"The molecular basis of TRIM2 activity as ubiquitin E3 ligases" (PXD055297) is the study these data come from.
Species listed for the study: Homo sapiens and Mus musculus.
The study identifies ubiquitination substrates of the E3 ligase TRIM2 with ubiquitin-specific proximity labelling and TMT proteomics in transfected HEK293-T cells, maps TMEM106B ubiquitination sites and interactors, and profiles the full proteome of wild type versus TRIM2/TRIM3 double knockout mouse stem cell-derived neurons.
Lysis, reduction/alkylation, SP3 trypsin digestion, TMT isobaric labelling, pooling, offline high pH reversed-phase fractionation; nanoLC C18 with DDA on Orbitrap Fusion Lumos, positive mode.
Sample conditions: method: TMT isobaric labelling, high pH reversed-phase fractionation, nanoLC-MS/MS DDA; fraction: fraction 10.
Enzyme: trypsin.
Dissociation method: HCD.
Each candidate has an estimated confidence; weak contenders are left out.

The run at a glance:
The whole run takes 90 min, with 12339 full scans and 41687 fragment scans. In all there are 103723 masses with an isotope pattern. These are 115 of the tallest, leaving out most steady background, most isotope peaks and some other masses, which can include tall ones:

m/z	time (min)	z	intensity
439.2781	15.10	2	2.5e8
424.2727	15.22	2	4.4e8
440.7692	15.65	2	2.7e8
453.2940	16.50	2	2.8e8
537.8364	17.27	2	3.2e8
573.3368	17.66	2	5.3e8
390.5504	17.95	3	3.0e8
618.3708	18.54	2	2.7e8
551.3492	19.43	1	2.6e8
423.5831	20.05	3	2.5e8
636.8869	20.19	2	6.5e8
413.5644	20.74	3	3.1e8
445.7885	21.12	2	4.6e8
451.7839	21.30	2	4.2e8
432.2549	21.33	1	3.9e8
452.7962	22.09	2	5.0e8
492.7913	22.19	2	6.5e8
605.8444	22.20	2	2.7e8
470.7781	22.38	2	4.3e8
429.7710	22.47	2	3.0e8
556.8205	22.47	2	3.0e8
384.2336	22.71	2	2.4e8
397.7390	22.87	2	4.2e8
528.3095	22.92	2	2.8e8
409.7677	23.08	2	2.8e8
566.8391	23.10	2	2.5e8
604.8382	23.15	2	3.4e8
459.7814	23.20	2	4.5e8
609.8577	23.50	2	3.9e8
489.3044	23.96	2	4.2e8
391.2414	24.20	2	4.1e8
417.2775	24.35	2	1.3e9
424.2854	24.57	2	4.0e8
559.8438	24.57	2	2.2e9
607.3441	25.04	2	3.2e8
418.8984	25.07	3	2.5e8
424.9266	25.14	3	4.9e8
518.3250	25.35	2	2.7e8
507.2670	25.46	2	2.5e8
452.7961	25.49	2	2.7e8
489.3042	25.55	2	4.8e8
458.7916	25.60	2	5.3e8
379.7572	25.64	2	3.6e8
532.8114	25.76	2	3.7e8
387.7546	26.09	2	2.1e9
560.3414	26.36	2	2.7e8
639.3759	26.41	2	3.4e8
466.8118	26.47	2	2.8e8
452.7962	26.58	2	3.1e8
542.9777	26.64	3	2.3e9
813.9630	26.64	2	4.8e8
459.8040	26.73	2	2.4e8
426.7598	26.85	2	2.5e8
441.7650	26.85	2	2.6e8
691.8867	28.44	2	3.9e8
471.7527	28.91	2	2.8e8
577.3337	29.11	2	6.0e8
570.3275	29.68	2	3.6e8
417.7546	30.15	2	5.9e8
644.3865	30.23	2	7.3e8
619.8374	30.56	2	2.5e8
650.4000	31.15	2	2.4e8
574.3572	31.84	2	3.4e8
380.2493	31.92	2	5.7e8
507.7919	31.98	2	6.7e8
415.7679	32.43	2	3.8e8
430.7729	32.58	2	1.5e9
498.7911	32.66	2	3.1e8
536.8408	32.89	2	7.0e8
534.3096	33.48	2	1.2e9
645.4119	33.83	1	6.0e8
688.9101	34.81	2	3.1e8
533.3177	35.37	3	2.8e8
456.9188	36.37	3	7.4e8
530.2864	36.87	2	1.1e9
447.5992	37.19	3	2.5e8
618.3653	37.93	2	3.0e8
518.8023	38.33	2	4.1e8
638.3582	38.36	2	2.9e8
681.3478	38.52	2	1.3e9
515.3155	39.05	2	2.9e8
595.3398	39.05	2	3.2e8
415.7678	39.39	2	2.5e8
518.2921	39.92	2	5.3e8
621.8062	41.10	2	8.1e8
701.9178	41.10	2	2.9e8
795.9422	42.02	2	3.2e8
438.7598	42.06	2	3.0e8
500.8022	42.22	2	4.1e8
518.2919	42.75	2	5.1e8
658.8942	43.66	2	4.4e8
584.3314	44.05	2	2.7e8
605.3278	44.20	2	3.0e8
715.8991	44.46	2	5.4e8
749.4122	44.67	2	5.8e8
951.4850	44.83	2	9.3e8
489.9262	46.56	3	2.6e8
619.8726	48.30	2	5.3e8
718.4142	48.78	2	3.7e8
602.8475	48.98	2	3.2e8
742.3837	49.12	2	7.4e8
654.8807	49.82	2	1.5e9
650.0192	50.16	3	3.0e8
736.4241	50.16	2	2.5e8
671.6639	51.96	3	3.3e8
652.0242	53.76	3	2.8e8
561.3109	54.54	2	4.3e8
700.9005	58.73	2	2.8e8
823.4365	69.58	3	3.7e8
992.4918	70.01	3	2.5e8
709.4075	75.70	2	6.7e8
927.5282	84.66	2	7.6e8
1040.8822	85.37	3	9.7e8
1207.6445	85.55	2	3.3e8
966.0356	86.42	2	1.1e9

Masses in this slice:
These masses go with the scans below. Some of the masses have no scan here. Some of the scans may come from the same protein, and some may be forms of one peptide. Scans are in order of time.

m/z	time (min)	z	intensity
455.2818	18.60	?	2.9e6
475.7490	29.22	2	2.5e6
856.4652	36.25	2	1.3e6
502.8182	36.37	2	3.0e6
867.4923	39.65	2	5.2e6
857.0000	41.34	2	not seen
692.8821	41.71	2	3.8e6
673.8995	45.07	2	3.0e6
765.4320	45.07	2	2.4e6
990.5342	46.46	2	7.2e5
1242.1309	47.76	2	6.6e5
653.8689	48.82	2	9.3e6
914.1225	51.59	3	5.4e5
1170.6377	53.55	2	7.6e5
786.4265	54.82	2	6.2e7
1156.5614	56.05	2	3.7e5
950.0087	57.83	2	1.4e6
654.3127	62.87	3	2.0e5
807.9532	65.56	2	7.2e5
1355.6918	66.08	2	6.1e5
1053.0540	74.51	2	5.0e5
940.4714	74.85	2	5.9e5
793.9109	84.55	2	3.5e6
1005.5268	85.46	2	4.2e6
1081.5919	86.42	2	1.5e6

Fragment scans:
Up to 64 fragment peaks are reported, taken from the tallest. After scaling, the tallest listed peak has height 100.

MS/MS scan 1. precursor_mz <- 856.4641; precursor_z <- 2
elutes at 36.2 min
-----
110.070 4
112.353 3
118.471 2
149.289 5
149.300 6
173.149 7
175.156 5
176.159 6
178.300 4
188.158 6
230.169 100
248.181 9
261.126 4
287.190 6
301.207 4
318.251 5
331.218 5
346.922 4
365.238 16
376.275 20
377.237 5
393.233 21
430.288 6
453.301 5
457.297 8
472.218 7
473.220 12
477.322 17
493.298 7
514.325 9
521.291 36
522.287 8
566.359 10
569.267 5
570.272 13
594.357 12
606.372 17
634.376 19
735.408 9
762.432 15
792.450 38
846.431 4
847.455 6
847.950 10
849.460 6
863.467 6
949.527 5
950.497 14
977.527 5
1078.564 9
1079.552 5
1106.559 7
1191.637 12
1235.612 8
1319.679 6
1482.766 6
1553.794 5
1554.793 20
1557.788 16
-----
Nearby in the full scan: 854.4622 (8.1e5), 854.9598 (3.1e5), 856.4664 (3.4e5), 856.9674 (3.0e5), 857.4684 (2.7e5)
Peak assignments: 376.275 y1; 477.322 y2; 606.372 y3; 735.408 y4; 863.467 y5; 950.497 y6; 1078.564 y7; 1191.637 y8; 393.233 b1; 521.291 b2; 634.376 b3; 762.432 b4; 849.460 b5; 977.527 b6; 1106.559 b7; 1235.612 b8; 846.431 y5-NH3; 365.238 a1; 493.298 a2; 949.527 a6; 847.455 prec-H2O²⁺; 847.950 prec-NH3²⁺; 230.169 tag ion
First choice: (+229.16)-YQLQSQEETK(+229.16) (0.99)
Protein: Neuron navigator 1 (Nav1, Q8CH77)

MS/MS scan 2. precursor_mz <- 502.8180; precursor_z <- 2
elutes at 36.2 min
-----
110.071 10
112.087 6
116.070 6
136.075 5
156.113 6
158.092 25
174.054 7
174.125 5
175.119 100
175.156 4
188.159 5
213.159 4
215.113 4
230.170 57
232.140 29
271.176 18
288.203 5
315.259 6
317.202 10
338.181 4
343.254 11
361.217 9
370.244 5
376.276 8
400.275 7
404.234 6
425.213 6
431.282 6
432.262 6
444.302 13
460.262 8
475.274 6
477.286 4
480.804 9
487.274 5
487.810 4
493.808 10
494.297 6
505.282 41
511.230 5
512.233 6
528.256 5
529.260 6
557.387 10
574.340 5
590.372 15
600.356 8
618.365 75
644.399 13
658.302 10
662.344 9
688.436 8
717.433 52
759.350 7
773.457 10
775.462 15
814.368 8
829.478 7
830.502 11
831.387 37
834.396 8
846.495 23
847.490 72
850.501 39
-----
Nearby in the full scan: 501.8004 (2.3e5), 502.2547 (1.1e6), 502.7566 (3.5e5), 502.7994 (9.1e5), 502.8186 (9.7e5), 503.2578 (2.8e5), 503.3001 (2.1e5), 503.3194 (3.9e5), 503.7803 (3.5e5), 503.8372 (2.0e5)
Peak assignments: 175.119 y1; 288.203 y2; 688.436 y6; 317.202 b1; 404.234 b2; 505.282 b3; 618.365 b4; 717.433 b5; 158.092 y1-NH3; 271.176 y2-NH3; 370.244 y3-NH3; 487.274 b3-H2O; 600.356 b4-H2O; 477.286 a3; 590.372 a4; 493.808 prec-H2O²⁺; 112.087 imm. R-NH3; 230.170 tag ion
First choice: (+229.16)-SSTIVLR (0.98)
Protein: Neuron navigator 1 (Nav1, Q8CH77)

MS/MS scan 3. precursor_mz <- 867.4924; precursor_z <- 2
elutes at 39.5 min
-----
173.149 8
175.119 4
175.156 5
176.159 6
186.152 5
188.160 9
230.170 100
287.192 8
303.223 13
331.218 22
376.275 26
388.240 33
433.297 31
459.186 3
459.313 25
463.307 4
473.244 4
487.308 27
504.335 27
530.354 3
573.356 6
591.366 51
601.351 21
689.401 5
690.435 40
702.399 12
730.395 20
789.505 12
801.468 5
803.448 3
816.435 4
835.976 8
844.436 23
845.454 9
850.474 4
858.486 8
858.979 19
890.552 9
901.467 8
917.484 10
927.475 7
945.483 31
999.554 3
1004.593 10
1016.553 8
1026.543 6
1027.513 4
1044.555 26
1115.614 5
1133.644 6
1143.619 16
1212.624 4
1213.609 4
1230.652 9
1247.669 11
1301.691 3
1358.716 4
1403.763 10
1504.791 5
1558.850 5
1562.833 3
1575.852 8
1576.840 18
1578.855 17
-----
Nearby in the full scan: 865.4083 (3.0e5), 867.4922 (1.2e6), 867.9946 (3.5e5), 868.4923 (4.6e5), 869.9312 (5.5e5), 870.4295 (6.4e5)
Peak assignments: 376.275 y1; 433.297 y2; 504.335 y3; 591.366 y4; 690.435 y5; 789.505 y6; 890.552 y7; 1004.593 y8; 1133.644 y9; 1247.669 y10; 1403.763 y12; 331.218 b1; 388.240 b2; 487.308 b3; 601.351 b4; 730.395 b5; 844.436 b6; 945.483 b7; 1044.555 b8; 1143.619 b9; 1230.652 b10; 1301.691 b11; 1358.716 b12; 573.356 y4-H2O; 927.475 b7-H2O; 1026.543 b8-H2O; 303.223 a1; 459.313 a3; 702.399 a5; 917.484 a7; 1016.553 a8; 858.486 prec-H2O²⁺; 858.979 prec-NH3²⁺; 459.186 int NENT; 230.170 tag ion
First choice: (+229.16)-TGVNENTVVSAGK(+229.16) (0.99)
Protein: EH domain-binding protein 1 (Ehbp1, Q69ZW3)

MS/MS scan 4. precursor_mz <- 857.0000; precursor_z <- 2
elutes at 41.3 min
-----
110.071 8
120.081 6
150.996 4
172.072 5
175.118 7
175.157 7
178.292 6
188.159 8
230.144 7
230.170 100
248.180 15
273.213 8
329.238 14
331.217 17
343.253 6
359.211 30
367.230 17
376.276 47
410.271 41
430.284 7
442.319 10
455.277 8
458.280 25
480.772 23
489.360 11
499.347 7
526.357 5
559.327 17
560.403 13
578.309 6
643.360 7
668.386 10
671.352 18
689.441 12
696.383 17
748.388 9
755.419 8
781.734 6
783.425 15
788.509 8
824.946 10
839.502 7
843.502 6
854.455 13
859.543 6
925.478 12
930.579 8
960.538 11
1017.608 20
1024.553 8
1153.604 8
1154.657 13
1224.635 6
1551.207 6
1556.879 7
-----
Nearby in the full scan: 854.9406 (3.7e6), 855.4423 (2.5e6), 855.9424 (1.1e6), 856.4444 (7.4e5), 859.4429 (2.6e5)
Peak assignments: 376.276 y1; 489.360 y2; 560.403 y3; 689.441 y4; 788.509 y5; 859.543 y6; 430.284 y6²⁺; 930.579 y7; 1017.608 y8; 1154.657 y9; 359.211 b1; 458.280 b2; 559.327 b3; 696.383 b4; 783.425 b5; 854.455 b6; 925.478 b7; 1024.553 b8; 1153.604 b9; 1224.635 b10; 331.217 a1; 755.419 a5; 110.071 imm. H; 230.170 tag ion
First choice: (+229.16)-EVTHSAAVEALK(+229.16) (0.99)
Protein: Disks large homolog 4 (Dlg4, Q62108)

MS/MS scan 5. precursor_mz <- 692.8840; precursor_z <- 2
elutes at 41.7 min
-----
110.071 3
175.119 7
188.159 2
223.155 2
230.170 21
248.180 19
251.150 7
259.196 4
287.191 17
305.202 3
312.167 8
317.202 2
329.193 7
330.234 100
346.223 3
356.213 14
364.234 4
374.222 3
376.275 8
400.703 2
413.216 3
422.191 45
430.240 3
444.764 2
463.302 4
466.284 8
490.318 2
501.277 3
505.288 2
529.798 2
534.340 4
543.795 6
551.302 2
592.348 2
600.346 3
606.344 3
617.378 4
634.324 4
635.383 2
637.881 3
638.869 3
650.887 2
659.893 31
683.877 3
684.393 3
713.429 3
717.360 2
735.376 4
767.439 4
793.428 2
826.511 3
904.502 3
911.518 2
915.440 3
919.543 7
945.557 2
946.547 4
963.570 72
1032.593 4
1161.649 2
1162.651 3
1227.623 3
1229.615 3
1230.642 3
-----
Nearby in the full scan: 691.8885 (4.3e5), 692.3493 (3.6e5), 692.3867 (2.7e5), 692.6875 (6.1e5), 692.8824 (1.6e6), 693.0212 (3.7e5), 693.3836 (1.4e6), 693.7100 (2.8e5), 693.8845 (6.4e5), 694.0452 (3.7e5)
Peak assignments: 376.275 y1; 592.348 y3; 551.302 b3; 793.428 b5; 683.877 prec-H2O²⁺; 230.170 tag ion
First choice: (+229.16)-ASYLESEK(+229.16) (0.40)
Protein: Immunoglobulin superfamily containing leucine-rich repeat protein 2 (Islr2, Q5RKR3), if the peptide is right

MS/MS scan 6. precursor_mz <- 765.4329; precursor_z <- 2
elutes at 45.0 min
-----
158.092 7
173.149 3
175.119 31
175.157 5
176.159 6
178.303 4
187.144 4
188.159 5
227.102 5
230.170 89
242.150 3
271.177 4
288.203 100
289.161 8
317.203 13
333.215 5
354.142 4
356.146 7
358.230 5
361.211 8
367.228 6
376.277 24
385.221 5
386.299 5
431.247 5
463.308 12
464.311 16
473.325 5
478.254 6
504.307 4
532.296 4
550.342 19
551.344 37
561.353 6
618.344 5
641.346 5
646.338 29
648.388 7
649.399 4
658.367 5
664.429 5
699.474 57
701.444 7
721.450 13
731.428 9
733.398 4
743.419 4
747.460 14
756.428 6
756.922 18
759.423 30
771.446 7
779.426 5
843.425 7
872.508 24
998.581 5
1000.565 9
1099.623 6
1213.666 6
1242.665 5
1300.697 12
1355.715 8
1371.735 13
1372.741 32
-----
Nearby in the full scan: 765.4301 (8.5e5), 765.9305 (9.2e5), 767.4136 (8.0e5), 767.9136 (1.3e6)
Peak assignments: 175.119 y1; 288.203 y2; 658.367 y5; 771.446 y6; 998.581 y8; 1099.623 y9; 1213.666 y10; 317.203 b1; 431.247 b2; 532.296 b3; 646.338 b4; 759.423 b5; 872.508 b6; 1000.565 b7; 1242.665 b9; 158.092 y1-NH3; 271.177 y2-NH3; 385.221 y3-NH3; 641.346 y5-NH3; 504.307 a3; 618.344 a4; 731.428 a5; 756.428 prec-H2O²⁺; 756.922 prec-NH3²⁺; 230.170 tag ion
First choice: (+229.16)-SNTNLLQQNLR (0.99)
Protein: Dedicator of cytokinesis protein 1 (Dock1, Q8BUR4)
Likely interfering peptide: (+229.16)-HIM(+15.99)SEPEEITTMSGQK(+229.16) (3+), giving 376.277 y1; 561.353 y3; 648.388 y4; 779.426 y5; 843.425 b5

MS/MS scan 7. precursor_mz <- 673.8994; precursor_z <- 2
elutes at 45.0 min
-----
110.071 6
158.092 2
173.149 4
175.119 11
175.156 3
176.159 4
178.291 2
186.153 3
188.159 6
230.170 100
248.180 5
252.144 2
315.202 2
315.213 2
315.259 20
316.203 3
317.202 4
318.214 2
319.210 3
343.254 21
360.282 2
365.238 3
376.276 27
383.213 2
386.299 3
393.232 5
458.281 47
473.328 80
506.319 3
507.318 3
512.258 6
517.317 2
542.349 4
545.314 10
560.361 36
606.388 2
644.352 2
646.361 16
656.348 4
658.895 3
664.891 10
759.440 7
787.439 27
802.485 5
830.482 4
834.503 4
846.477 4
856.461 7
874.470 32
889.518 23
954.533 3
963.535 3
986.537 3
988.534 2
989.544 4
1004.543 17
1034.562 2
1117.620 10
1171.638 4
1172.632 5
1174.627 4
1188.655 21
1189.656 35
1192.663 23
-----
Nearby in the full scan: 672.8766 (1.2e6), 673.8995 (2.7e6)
Peak assignments: 376.276 y1; 473.328 y2; 560.361 y3; 802.485 y5; 889.518 y6; 1004.543 y7; 343.254 b1; 458.281 b2; 545.314 b3; 787.439 b5; 874.470 b6; 542.349 y3-H2O; 393.232 y5-NH3²⁺; 986.537 y7-H2O; 656.348 b4-H2O; 856.461 b6-H2O; 315.259 a1; 517.317 a3; 759.440 a5; 846.477 a6; 664.891 prec-H2O²⁺; 230.170 tag ion
First choice: (+229.16)-IDSEISPK(+229.16) (0.99)
Protein: ESF1 homolog (Esf1, Q3V1V3)

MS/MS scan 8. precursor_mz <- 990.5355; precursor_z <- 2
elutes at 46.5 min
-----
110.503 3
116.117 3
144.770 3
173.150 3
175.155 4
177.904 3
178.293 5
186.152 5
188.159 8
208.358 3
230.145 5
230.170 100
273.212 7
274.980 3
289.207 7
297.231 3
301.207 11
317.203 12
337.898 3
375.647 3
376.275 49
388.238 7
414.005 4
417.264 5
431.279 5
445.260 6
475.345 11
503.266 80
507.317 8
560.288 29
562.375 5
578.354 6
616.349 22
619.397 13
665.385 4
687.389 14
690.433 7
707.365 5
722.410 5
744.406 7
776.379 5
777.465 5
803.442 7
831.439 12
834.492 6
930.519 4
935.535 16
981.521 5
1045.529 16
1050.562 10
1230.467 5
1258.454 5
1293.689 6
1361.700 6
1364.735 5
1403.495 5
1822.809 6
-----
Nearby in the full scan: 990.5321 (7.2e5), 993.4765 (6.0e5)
Peak assignments: 376.275 y1; 475.345 y2; 562.375 y3; 619.397 y4; 690.433 y5; 777.465 y6; 834.492 y7; 935.535 y8; 1050.562 y9; 1293.689 y12; 1364.735 y13; 301.207 b1; 388.238 b2; 503.266 b3; 616.349 b4; 687.389 b5; 744.406 b6; 831.439 b7; 930.519 b8; 1045.529 b9; 273.212 a1; 803.442 a7; 981.521 prec-H2O²⁺; 230.170 tag ion
First choice: (+229.16)-ASDLAGSVDTGSAGSVK(+229.16) (0.99)
Protein: Caskin-1 (Caskin1, Q6P9K8)

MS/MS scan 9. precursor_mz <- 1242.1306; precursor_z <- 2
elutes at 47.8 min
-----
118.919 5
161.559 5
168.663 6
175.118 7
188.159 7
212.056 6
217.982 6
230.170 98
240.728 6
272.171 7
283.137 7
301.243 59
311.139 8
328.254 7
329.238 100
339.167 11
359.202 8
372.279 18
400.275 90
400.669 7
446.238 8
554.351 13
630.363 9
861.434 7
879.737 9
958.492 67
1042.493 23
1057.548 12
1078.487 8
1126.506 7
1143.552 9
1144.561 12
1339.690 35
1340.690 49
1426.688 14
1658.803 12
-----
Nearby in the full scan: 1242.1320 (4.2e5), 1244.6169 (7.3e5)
Peak assignments: 175.118 y1; 272.171 y2; 359.202 y3; 446.238 y4; 630.363 y6; 861.434 y9; 958.492 y10; 1057.548 y11; 1339.690 y14; 329.238 b1; 400.275 b2; 554.351 b4; 1143.552 b10; 301.243 a1; 372.279 a2; 283.137 int PGQ; 339.167 int PGPS; 230.170 tag ion; 1144.561 b10+i; 1340.690 y14+i
First choice: (+229.16)-VAPGPSSGC(+57.02)TPGQVPGSSALSSPR with an M+1 precursor (0.90); else (+229.16)-VAPGPSSGC(+57.02)TPGQ(+0.98)VPGSSALSSPR (0.05)
Protein: Neuron navigator 1 (Nav1, Q8CH77)

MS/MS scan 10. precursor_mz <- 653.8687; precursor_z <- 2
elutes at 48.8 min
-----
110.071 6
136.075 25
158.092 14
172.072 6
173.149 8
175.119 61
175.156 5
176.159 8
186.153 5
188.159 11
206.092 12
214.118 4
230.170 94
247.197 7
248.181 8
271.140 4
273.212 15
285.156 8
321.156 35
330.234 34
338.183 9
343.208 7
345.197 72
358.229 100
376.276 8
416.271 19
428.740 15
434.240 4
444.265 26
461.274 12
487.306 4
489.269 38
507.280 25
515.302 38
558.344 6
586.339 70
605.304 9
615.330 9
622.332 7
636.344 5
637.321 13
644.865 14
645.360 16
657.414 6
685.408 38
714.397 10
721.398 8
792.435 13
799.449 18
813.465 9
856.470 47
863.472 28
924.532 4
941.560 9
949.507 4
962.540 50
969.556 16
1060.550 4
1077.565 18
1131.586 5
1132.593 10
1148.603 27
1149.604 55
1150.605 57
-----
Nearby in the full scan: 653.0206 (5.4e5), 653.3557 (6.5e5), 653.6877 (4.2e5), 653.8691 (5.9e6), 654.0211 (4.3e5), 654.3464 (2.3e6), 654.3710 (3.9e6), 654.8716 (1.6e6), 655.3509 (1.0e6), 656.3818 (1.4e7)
Peak assignments: 175.119 y1; 338.183 y2; 622.332 y5; 721.398 y6; 792.435 y7; 863.472 y8; 962.540 y9; 345.197 b1; 444.265 b2; 515.302 b3; 586.339 b4; 685.408 b5; 799.449 b6; 856.470 b7; 969.556 b8; 158.092 y1-NH3; 321.156 y2-NH3; 434.240 y3-NH3; 605.304 y5-NH3; 416.271 a2; 487.306 a3; 558.344 a4; 657.414 a5; 941.560 a8; 644.865 prec-H2O²⁺; 645.360 prec-NH3²⁺; 172.072 int NG; 214.118 int VN; 271.140 int VNG; 285.156 int AVN; 136.075 imm. Y; 230.170 tag ion
First choice: (+229.16)-DVAAVNGLYR (0.99)
Protein: ER membrane protein complex subunit 10 (Emc10, Q3TAS6)

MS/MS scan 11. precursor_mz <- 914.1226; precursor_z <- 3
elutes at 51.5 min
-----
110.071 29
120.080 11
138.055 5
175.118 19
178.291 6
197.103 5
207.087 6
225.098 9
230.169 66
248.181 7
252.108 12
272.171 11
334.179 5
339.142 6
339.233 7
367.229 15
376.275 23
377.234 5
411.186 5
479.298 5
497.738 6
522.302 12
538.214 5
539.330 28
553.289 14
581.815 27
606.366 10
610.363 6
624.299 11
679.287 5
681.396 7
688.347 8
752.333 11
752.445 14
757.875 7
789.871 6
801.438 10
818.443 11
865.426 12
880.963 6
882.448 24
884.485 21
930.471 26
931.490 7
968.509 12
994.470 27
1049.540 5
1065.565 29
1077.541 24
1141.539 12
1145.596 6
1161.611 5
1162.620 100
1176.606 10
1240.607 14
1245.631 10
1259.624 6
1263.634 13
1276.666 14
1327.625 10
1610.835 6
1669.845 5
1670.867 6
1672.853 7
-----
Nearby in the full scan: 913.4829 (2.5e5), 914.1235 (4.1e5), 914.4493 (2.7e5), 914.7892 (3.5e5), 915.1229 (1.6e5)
Peak assignments: 175.118 y1; 539.330 y5; 610.363 y6; 681.396 y7; 752.445 y8; 968.509 y10; 1065.565 y11; 1162.620 y12; 581.815 y12²⁺; 1276.666 y13; 752.333 b6; 865.426 b7; 994.470 b8; 1141.539 b9; 1240.607 b10; 1327.625 b11; 789.871 b13²⁺; 522.302 y5-NH3; 1145.596 y12-NH3; 1259.624 y13-NH3; 688.347 b6-CH4SO; 930.471 b8-CH4SO; 1077.541 b9-CH4SO; 1176.606 b10-CH4SO; 1263.634 b11-CH4SO; 197.103 int SH-CO; 207.087 int SH-H2O; 225.098 int SH; 252.108 int HN; 339.142 int SHN; 411.186 int PPSE; 110.071 imm. H; 120.080 imm. F; 230.169 tag ion
First choice: (+229.16)-GSM(+15.99)SSGLEFVSHNPPSEAAAPPVAR (0.99)
Protein: Ataxin-2 (Atxn2, O70305)

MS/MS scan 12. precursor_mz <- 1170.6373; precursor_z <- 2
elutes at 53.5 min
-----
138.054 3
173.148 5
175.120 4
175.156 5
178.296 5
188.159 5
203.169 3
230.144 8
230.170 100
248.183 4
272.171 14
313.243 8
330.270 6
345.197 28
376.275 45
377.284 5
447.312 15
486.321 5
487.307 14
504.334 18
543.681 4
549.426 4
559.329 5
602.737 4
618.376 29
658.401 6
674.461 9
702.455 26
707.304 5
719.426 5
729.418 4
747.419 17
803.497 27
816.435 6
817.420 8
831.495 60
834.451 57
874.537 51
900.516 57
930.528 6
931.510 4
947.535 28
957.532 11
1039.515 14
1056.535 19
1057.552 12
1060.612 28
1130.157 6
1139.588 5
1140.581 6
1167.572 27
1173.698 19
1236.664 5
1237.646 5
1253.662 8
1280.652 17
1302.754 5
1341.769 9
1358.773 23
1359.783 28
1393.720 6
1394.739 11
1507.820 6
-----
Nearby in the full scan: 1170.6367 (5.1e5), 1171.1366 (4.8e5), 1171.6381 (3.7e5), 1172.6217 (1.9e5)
Peak assignments: 376.275 y1; 504.334 y2; 618.376 y3; 747.419 y4; 834.451 y5; 947.535 y6; 1060.612 y7; 1173.698 y8; 1358.773 y10; 345.197 b1; 702.455 b2; 831.495 b3; 1039.515 b5; 1167.572 b6; 1280.652 b7; 486.321 y2-H2O; 487.307 y2-NH3; 816.435 y5-H2O; 817.420 y5-NH3; 674.461 a2; 803.497 a3; 230.170 tag ion; 1359.783 y10+i
First choice: (+229.16)-DK(+229.16)EC(+47.98)GQLLISENQK(+229.16) (0.90)
Protein: PHD finger protein 6 (Phf6, Q9D4J7)

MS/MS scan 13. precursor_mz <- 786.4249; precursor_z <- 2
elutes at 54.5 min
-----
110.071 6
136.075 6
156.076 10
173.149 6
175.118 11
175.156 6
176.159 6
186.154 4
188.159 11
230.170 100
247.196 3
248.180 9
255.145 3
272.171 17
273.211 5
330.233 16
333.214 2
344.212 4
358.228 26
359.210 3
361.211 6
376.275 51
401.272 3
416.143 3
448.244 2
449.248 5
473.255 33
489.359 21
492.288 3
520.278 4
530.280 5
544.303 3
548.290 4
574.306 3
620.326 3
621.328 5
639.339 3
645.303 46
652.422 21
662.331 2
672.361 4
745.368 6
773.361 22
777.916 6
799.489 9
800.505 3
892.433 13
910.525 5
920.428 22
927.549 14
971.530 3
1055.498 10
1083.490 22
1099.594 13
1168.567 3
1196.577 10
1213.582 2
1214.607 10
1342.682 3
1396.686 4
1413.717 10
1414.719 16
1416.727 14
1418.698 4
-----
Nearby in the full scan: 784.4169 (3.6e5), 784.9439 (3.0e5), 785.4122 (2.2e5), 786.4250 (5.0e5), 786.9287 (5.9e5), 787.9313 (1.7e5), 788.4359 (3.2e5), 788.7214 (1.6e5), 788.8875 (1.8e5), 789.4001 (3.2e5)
Peak assignments: 376.275 y1; 489.359 y2; 652.422 y3; 799.489 y4; 927.549 y5; 1099.594 y7; 358.228 b1; 473.255 b2; 530.280 b3; 645.303 b4; 773.361 b5; 920.428 b6; 1083.490 b7; 1196.577 b8; 910.525 y5-NH3; 330.233 a1; 745.368 a5; 892.433 a6; 1055.498 a7; 777.916 prec-NH3²⁺; 416.143 int DGDQ; 136.075 imm. Y; 230.170 tag ion
First choice: (+229.16)-QDGDQFYIK(+229.16) (0.99)
Protein: Cellular retinoic acid-binding protein 1 (Crabp1, P62965)

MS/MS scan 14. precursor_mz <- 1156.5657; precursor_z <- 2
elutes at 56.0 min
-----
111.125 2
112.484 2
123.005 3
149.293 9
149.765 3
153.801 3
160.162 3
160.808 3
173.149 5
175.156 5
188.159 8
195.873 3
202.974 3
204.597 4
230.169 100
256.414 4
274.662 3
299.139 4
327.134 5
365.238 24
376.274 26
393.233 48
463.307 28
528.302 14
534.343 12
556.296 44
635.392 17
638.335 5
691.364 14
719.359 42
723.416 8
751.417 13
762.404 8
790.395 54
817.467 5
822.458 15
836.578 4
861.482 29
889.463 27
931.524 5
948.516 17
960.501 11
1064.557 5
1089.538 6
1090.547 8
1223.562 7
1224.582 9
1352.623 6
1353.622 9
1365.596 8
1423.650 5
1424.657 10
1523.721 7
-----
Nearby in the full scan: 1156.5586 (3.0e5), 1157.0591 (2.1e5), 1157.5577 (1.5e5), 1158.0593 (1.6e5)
Peak assignments: 376.274 y1; 463.307 y2; 534.343 y3; 635.392 y4; 861.482 y6; 948.516 y7; 1352.623 y10; 1423.650 y11; 393.233 b1; 556.296 b2; 719.359 b3; 790.395 b4; 889.463 b5; 960.501 b6; 1089.538 b7; 365.238 a1; 528.302 a2; 691.364 a3; 762.404 a4; 299.139 int YY-CO; 327.134 int YY; 230.169 tag ion; 1353.622 y10+i
First choice: (+229.16)-YYYAVAEC(+57.02)DSPETASK(+229.16) (0.99)
Protein: ESF1 homolog (Esf1, Q3V1V3)

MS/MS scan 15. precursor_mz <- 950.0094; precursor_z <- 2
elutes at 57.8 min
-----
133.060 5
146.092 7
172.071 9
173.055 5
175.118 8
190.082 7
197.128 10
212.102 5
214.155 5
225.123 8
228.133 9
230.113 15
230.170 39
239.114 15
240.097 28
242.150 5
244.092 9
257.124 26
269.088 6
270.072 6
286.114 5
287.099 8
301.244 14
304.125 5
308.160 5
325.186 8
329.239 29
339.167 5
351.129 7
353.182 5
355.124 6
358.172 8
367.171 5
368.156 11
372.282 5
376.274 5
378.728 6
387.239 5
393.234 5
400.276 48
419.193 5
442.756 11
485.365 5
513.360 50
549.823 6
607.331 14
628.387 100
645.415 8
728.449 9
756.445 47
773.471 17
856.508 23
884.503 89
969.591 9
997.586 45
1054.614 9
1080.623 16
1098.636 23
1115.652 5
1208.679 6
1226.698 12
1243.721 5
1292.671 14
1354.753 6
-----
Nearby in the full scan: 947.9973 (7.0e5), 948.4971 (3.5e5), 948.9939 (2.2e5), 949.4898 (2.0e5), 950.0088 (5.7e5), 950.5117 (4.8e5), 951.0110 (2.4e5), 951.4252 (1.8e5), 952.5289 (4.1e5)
Peak assignments: 133.060 y1; 190.082 y2; 304.125 y3; 329.239 b1; 400.276 b2; 513.360 b3; 628.387 b4; 756.445 b5; 884.503 b6; 997.586 b7; 1098.636 b8; 1226.698 b9; 1354.753 b10; 172.071 y2-H2O; 173.055 y2-NH3; 286.114 y3-H2O; 287.099 y3-NH3; 1080.623 b8-H2O; 1208.679 b9-H2O; 301.244 a1; 372.282 a2; 485.365 a3; 728.449 a5; 856.508 a6; 969.591 a7; 212.102 int TQ-H2O; 214.155 int QL-CO; 228.133 int LN; 230.113 int TQ; 242.150 int QL; 244.092 int DQ; 257.124 int QQ; 358.172 int TQQ; 230.170 tag ion
First choice: (+229.16)-VAIDQQLTQQQLNGN (0.99)
Protein: PHD finger protein 6 (Phf6, Q9D4J7)

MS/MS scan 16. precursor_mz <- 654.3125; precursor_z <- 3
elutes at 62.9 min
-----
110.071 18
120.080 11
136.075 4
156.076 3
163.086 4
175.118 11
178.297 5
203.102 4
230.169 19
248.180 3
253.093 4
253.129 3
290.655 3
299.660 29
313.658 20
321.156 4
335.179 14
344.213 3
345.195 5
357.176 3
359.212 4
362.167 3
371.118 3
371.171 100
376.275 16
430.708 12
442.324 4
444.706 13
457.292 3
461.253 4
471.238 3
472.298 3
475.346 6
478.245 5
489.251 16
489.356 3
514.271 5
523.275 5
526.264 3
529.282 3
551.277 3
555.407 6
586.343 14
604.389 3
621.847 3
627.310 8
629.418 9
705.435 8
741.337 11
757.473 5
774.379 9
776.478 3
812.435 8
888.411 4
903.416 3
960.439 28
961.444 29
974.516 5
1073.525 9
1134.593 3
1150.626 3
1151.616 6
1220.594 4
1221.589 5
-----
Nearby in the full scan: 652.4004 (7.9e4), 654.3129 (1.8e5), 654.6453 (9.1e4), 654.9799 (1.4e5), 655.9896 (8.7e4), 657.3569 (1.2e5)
Peak assignments: 175.118 y1; 526.264 y4; 627.310 y5; 774.379 y6; 903.416 y7; 960.439 y8; 1073.525 y9; 1220.594 y10; 345.195 b1; 489.251 b3; 313.658 b4²⁺; 741.337 b5; 371.171 b5²⁺; 888.411 b6; 444.706 b6²⁺; 321.156 y2-NH3; 471.238 b3-H2O; 362.167 b5-H2O²⁺; 461.253 a3; 203.102 int TT; 253.093 int HD; 110.071 imm. H; 120.080 imm. F; 136.075 imm. Y; 230.169 tag ion; 961.444 y8+i; 1221.589 y10+i
First choice: (+229.16)-DGSHDFIGEFTTSYR (0.99)
Protein: Copine-5 (Cpne5, Q8JZW4) (or a close relative)

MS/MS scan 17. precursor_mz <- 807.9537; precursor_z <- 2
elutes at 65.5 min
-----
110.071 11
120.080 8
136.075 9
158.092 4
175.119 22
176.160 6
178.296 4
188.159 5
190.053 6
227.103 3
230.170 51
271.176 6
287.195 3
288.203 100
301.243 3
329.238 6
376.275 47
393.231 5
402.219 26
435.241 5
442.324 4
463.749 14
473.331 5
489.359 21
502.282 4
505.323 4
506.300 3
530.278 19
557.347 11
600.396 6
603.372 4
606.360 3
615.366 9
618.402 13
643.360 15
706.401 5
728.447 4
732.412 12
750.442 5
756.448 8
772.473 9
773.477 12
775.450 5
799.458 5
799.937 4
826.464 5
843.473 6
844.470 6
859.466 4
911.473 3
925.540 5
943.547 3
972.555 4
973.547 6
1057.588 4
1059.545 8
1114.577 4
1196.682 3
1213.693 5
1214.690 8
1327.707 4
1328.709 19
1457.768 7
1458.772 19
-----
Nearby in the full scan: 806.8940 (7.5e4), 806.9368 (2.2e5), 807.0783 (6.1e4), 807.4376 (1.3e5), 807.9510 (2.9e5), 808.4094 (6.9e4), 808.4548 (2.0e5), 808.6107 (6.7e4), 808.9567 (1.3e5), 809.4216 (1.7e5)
Peak assignments: 175.119 y1; 288.203 y2; 859.466 y8; 972.555 y9; 1213.693 y11; 1328.709 y12; 287.195 b1; 402.219 b2; 530.278 b3; 643.360 b4; 756.448 b5; 843.473 b6; 1327.707 b11; 158.092 y1-NH3; 271.176 y2-NH3; 1196.682 y11-NH3; 826.464 b6-NH3; 502.282 a3; 615.366 a4; 728.447 a5; 230.170 tag ion; 844.470 b6+i
First choice: (+229.16)-GDQILSVNGVDLR (0.99)
Protein: Disks large homolog 4 (Dlg4, Q62108)

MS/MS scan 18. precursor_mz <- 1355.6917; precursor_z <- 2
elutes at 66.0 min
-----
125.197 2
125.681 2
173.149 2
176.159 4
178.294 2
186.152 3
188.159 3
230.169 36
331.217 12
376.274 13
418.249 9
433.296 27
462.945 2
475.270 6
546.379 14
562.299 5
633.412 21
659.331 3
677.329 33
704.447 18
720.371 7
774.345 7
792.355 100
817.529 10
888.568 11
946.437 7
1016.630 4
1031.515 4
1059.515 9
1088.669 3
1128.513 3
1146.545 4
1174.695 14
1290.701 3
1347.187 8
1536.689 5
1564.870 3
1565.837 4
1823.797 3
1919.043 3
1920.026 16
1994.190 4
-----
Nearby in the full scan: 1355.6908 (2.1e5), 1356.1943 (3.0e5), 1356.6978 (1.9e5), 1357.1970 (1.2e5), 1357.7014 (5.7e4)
Peak assignments: 376.274 y1; 433.296 y2; 546.379 y3; 633.412 y4; 704.447 y5; 817.529 y6; 888.568 y7; 1016.630 y8; 1174.695 y10; 331.217 b1; 418.249 b2; 475.270 b3; 562.299 b4; 677.329 b5; 792.355 b6; 946.437 b8; 1059.515 b9; 1146.545 b10; 1536.689 b14; 774.345 b6-H2O; 1031.515 a9; 1347.187 prec-NH3²⁺; 230.169 tag ion
First choice: (+229.16)-TSGSDDPGLSSSTDSAQALASLGK(+229.16) (0.99)
Protein: EH domain-binding protein 1 (Ehbp1, Q69ZW3)

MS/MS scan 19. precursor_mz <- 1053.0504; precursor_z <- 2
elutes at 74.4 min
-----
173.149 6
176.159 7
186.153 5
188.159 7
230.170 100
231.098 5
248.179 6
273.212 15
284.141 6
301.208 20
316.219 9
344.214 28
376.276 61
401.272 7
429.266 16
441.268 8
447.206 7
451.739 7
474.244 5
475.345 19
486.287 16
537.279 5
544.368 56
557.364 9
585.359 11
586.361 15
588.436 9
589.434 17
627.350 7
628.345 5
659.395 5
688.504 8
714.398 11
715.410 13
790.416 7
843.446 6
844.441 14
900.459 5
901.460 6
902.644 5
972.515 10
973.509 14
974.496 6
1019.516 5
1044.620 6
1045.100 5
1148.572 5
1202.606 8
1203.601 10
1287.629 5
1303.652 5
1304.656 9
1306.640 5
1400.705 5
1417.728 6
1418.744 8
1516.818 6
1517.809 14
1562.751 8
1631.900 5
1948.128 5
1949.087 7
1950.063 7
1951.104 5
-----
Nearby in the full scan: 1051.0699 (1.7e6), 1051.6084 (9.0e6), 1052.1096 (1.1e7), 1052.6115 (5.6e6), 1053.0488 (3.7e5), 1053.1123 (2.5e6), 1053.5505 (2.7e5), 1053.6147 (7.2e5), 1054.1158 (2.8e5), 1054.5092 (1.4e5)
Peak assignments: 376.276 y1; 544.368 y3; 659.395 y4; 1202.606 y9; 344.214 b1; 441.268 b2; 627.350 b3; 790.416 b4; 316.219 a1; 447.206 int PWY; 230.170 tag ion; 1203.601 y9+i
First choice: (+229.16)-NPWYIDEVAEDPAK(+229.16) (0.99)
Protein: Ubiquitin carboxyl-terminal hydrolase CYLD (Cyld, Q80TQ2)
Likely interfering peptide: (+229.16)-AQGVEEGATETLVLVK(+229.16) (2+), giving 429.266 b2; 475.345 y2; 486.287 b3; 585.359 b4; 714.398 b5; 843.446 b6

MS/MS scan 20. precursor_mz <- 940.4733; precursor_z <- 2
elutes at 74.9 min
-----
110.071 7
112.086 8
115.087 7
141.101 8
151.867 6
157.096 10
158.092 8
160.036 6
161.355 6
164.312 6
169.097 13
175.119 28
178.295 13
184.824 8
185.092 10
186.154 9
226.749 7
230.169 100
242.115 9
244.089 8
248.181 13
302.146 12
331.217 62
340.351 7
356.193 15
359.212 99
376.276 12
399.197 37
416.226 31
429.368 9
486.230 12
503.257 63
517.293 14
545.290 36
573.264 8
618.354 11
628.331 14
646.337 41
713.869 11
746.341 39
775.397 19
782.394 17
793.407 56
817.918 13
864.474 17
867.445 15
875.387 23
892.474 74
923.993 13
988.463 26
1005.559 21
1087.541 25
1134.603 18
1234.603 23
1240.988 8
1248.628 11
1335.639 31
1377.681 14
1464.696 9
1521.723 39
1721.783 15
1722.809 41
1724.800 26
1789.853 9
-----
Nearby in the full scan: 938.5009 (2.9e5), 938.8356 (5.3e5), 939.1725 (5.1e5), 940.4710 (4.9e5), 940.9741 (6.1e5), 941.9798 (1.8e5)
Peak assignments: 175.119 y1; 416.226 y4; 503.257 y5; 746.341 y7; 875.387 y8; 988.463 y9; 1087.541 y10; 1234.603 y11; 1335.639 y12; 1521.723 y13; 359.212 b1; 545.290 b2; 646.337 b3; 793.407 b4; 892.474 b5; 1005.559 b6; 1134.603 b7; 1377.681 b9; 158.092 y1-NH3; 302.146 y3-NH3; 399.197 y4-NH3; 486.230 y5-NH3; 628.331 b3-H2O; 775.397 b4-H2O; 331.217 a1; 517.293 a2; 864.474 a5; 157.096 int SP-CO; 185.092 int SP; 242.115 int PSG; 112.086 imm. R-NH3; 230.169 tag ion
First choice: (+229.16)-EWTFVIENESPSGR (0.99)
Protein: EH domain-binding protein 1 (Ehbp1, Q69ZW3)

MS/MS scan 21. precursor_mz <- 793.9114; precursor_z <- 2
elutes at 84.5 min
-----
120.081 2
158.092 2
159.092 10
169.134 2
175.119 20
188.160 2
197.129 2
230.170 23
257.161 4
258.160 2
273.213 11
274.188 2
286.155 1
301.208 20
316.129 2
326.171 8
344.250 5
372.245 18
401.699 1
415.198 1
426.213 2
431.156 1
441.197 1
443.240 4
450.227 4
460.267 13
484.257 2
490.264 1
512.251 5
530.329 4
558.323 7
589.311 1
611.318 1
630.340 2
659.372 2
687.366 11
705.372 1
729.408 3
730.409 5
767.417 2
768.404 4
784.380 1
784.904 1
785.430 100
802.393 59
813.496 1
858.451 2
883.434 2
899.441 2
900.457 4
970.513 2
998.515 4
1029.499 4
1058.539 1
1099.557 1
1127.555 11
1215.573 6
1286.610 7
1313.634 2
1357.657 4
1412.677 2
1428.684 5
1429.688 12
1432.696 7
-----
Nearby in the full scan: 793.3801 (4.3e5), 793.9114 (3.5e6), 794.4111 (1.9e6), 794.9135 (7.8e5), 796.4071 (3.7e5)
Peak assignments: 175.119 y1; 274.188 y2; 460.267 y3; 589.311 y4; 785.430 y6; 900.457 y7; 1029.499 y8; 1215.573 y9; 1286.610 y10; 301.208 b1; 372.245 b2; 558.323 b3; 687.366 b4; 802.393 b5; 899.441 b6; 998.515 b7; 1127.555 b8; 1313.634 b9; 158.092 y1-NH3; 257.161 y2-NH3; 443.240 y3-NH3; 767.417 y6-H2O; 768.404 y6-NH3; 883.434 y7-NH3; 784.380 b5-H2O; 273.213 a1; 344.250 a2; 530.329 a3; 659.372 a4; 970.513 a7; 1099.557 a8; 784.904 prec-H2O²⁺; 169.134 int PV-CO; 197.129 int PV; 258.160 int WV-CO; 286.155 int WV; 316.129 int WE; 326.171 int PVE; 415.198 int VEW; 431.156 int WED; 441.197 int EDPV; 512.251 int PVEW; 611.318 int PVEWV; 159.092 imm. W; 230.170 tag ion
First choice: (+229.16)-AAWEDPVEWVR (0.99)
Protein: Neuron navigator 1 (Nav1, Q8CH77)

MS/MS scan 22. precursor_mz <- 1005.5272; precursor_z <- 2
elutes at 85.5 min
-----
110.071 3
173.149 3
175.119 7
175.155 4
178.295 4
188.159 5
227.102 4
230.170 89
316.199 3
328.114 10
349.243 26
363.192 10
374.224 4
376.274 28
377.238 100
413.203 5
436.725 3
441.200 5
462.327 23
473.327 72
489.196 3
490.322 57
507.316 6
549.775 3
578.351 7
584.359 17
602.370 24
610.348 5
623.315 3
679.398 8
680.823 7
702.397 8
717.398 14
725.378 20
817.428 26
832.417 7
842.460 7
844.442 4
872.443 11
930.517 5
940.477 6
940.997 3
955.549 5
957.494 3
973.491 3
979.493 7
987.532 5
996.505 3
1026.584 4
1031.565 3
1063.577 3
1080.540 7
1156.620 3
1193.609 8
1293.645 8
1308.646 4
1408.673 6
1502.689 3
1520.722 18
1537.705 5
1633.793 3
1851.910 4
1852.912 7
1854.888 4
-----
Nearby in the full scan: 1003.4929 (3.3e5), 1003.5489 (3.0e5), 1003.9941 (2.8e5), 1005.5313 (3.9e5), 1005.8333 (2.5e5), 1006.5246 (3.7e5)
Peak assignments: 376.274 y1; 473.327 y2; 602.370 y3; 717.398 y4; 832.417 y5; 979.493 y6; 1080.540 y7; 1193.609 y8; 1308.646 y9; 1520.722 y11; 1633.793 y12; 377.238 b1; 490.322 b2; 702.397 b4; 817.428 b5; 930.517 b6; 1031.565 b7; 1293.645 b9; 1408.673 b10; 1537.705 b11; 584.359 y3-H2O; 349.243 a1; 462.327 a2; 996.505 prec-H2O²⁺; 227.102 int EP; 328.114 int PDD; 441.200 int IPDD; 230.170 tag ion
First choice: (+229.16)-FIPDDITFDDEPK(+229.16) (0.99)
Protein: ESF1 homolog (Esf1, Q3V1V3)
Likely interfering peptide: (+229.16)-GSVHDFPEFDANQDAEALYTAMK(+229.16) (3+), giving 374.224 b2; 507.316 y2; 578.351 y3; 610.348 b4; 679.398 y4; 725.378 b5; 842.460 y5; 872.443 b6; 955.549 y6; 1026.584 y7

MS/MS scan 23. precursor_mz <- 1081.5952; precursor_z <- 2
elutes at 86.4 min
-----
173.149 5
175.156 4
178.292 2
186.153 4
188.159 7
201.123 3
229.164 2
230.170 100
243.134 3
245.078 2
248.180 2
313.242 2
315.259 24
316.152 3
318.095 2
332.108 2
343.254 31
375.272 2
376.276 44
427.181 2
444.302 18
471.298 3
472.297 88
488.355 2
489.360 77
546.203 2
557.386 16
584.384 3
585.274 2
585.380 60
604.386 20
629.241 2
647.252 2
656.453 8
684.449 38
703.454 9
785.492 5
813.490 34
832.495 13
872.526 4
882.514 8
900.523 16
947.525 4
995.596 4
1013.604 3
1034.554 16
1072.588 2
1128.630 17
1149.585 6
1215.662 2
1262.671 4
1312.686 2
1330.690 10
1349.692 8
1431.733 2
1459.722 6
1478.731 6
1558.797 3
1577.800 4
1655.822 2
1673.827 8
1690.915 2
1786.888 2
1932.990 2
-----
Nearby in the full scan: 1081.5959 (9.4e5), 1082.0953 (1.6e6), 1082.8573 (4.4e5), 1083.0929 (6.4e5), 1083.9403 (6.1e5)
Peak assignments: 376.276 y1; 489.360 y2; 604.386 y3; 703.454 y4; 832.495 y5; 947.525 y6; 1034.554 y7; 1149.585 y8; 1262.671 y9; 1349.692 y10; 1478.731 y11; 1577.800 y12; 343.254 b1; 472.297 b2; 585.380 b3; 684.449 b4; 813.490 b5; 900.523 b6; 1013.604 b7; 1128.630 b8; 1215.662 b9; 1330.690 b10; 1459.722 b11; 1558.797 b12; 1673.827 b13; 882.514 b6-H2O; 995.596 b7-H2O; 1312.686 b10-H2O; 1655.822 b13-H2O; 315.259 a1; 444.302 a2; 557.386 a3; 656.453 a4; 785.492 a5; 872.526 a6; 1431.733 a11; 1072.588 prec-H2O²⁺; 201.123 int SL; 243.134 int EL; 245.078 int DE; 316.152 int VES; 318.095 int DSD; 332.108 int SDE; 230.170 tag ion
First choice: (+229.16)-LELVESLDSDEVDLK(+229.16) (0.99)
Protein: Neuron navigator 1 (Nav1, Q8CH77)

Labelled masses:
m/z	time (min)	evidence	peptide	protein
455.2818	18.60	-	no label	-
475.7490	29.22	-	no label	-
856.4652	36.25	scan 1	(+229.16)-YQLQSQEETK(+229.16)	Nav1
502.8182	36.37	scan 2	(+229.16)-SSTIVLR	Nav1
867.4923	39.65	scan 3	(+229.16)-TGVNENTVVSAGK(+229.16)	Ehbp1
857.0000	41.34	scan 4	(+229.16)-EVTHSAAVEALK(+229.16)	Dlg4
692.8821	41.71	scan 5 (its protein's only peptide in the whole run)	(+229.16)-ASYLESEK(+229.16) (only a guess)	Islr2, if the peptide is right (rests on one peptide)
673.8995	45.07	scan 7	(+229.16)-IDSEISPK(+229.16)	Esf1
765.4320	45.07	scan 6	(+229.16)-SNTNLLQQNLR	Dock1
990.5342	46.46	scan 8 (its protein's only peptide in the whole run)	(+229.16)-ASDLAGSVDTGSAGSVK(+229.16)	Caskin1 (rests on one peptide)
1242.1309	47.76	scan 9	(+229.16)-VAPGPSSGC(+57.02)TPGQVPGSSALSSPR with an M+1 precursor	Nav1
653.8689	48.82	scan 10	(+229.16)-DVAAVNGLYR	Emc10
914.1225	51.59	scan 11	(+229.16)-GSM(+15.99)SSGLEFVSHNPPSEAAAPPVAR	Atxn2
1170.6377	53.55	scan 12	(+229.16)-DK(+229.16)EC(+47.98)GQLLISENQK(+229.16)	Phf6
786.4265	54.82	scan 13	(+229.16)-QDGDQFYIK(+229.16)	Crabp1
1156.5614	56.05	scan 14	(+229.16)-YYYAVAEC(+57.02)DSPETASK(+229.16)	Esf1
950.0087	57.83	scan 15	(+229.16)-VAIDQQLTQQQLNGN	Phf6
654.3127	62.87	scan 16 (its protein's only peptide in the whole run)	(+229.16)-DGSHDFIGEFTTSYR	Cpne5 (or a close relative) (rests on one peptide)
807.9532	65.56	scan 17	(+229.16)-GDQILSVNGVDLR	Dlg4
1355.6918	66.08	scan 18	(+229.16)-TSGSDDPGLSSSTDSAQALASLGK(+229.16)	Ehbp1
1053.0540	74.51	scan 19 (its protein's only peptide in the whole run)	(+229.16)-NPWYIDEVAEDPAK(+229.16)	Cyld (rests on one peptide)
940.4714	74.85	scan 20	(+229.16)-EWTFVIENESPSGR	Ehbp1
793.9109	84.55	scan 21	(+229.16)-AAWEDPVEWVR	Nav1
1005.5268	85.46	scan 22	(+229.16)-FIPDDITFDDEPK(+229.16)	Esf1
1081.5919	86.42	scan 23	(+229.16)-LELVESLDSDEVDLK(+229.16)	Nav1

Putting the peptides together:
- Scans 1, 2, 9, 21 and 23: 5 peptides of Neuron navigator 1 (Nav1, Q8CH77). These scans cover residues 375-389, 454-460, 948-957, 1359-1382 and 1784-1794 of its 1875 residues.
- Scans 3, 18 and 20: 3 peptides of EH domain-binding protein 1 (Ehbp1, Q69ZW3). These scans cover residues 97-110, 421-433 and 673-696 of its 1231 residues.
- Scans 4 and 17: 2 peptides of Disks large homolog 4 (Dlg4, Q62108). These scans cover residues 127-138 and 356-368 of its 724 residues.
- Scans 7, 14 and 22: 3 peptides of ESF1 homolog (Esf1, Q3V1V3). These scans cover residues 151-158, 427-442 and 463-475 of its 845 residues.
- Scans 12 and 15: 2 peptides of PHD finger protein 6 (Phf6, Q9D4J7). These scans cover residues 25-38 and 350-364 of its 364 residues.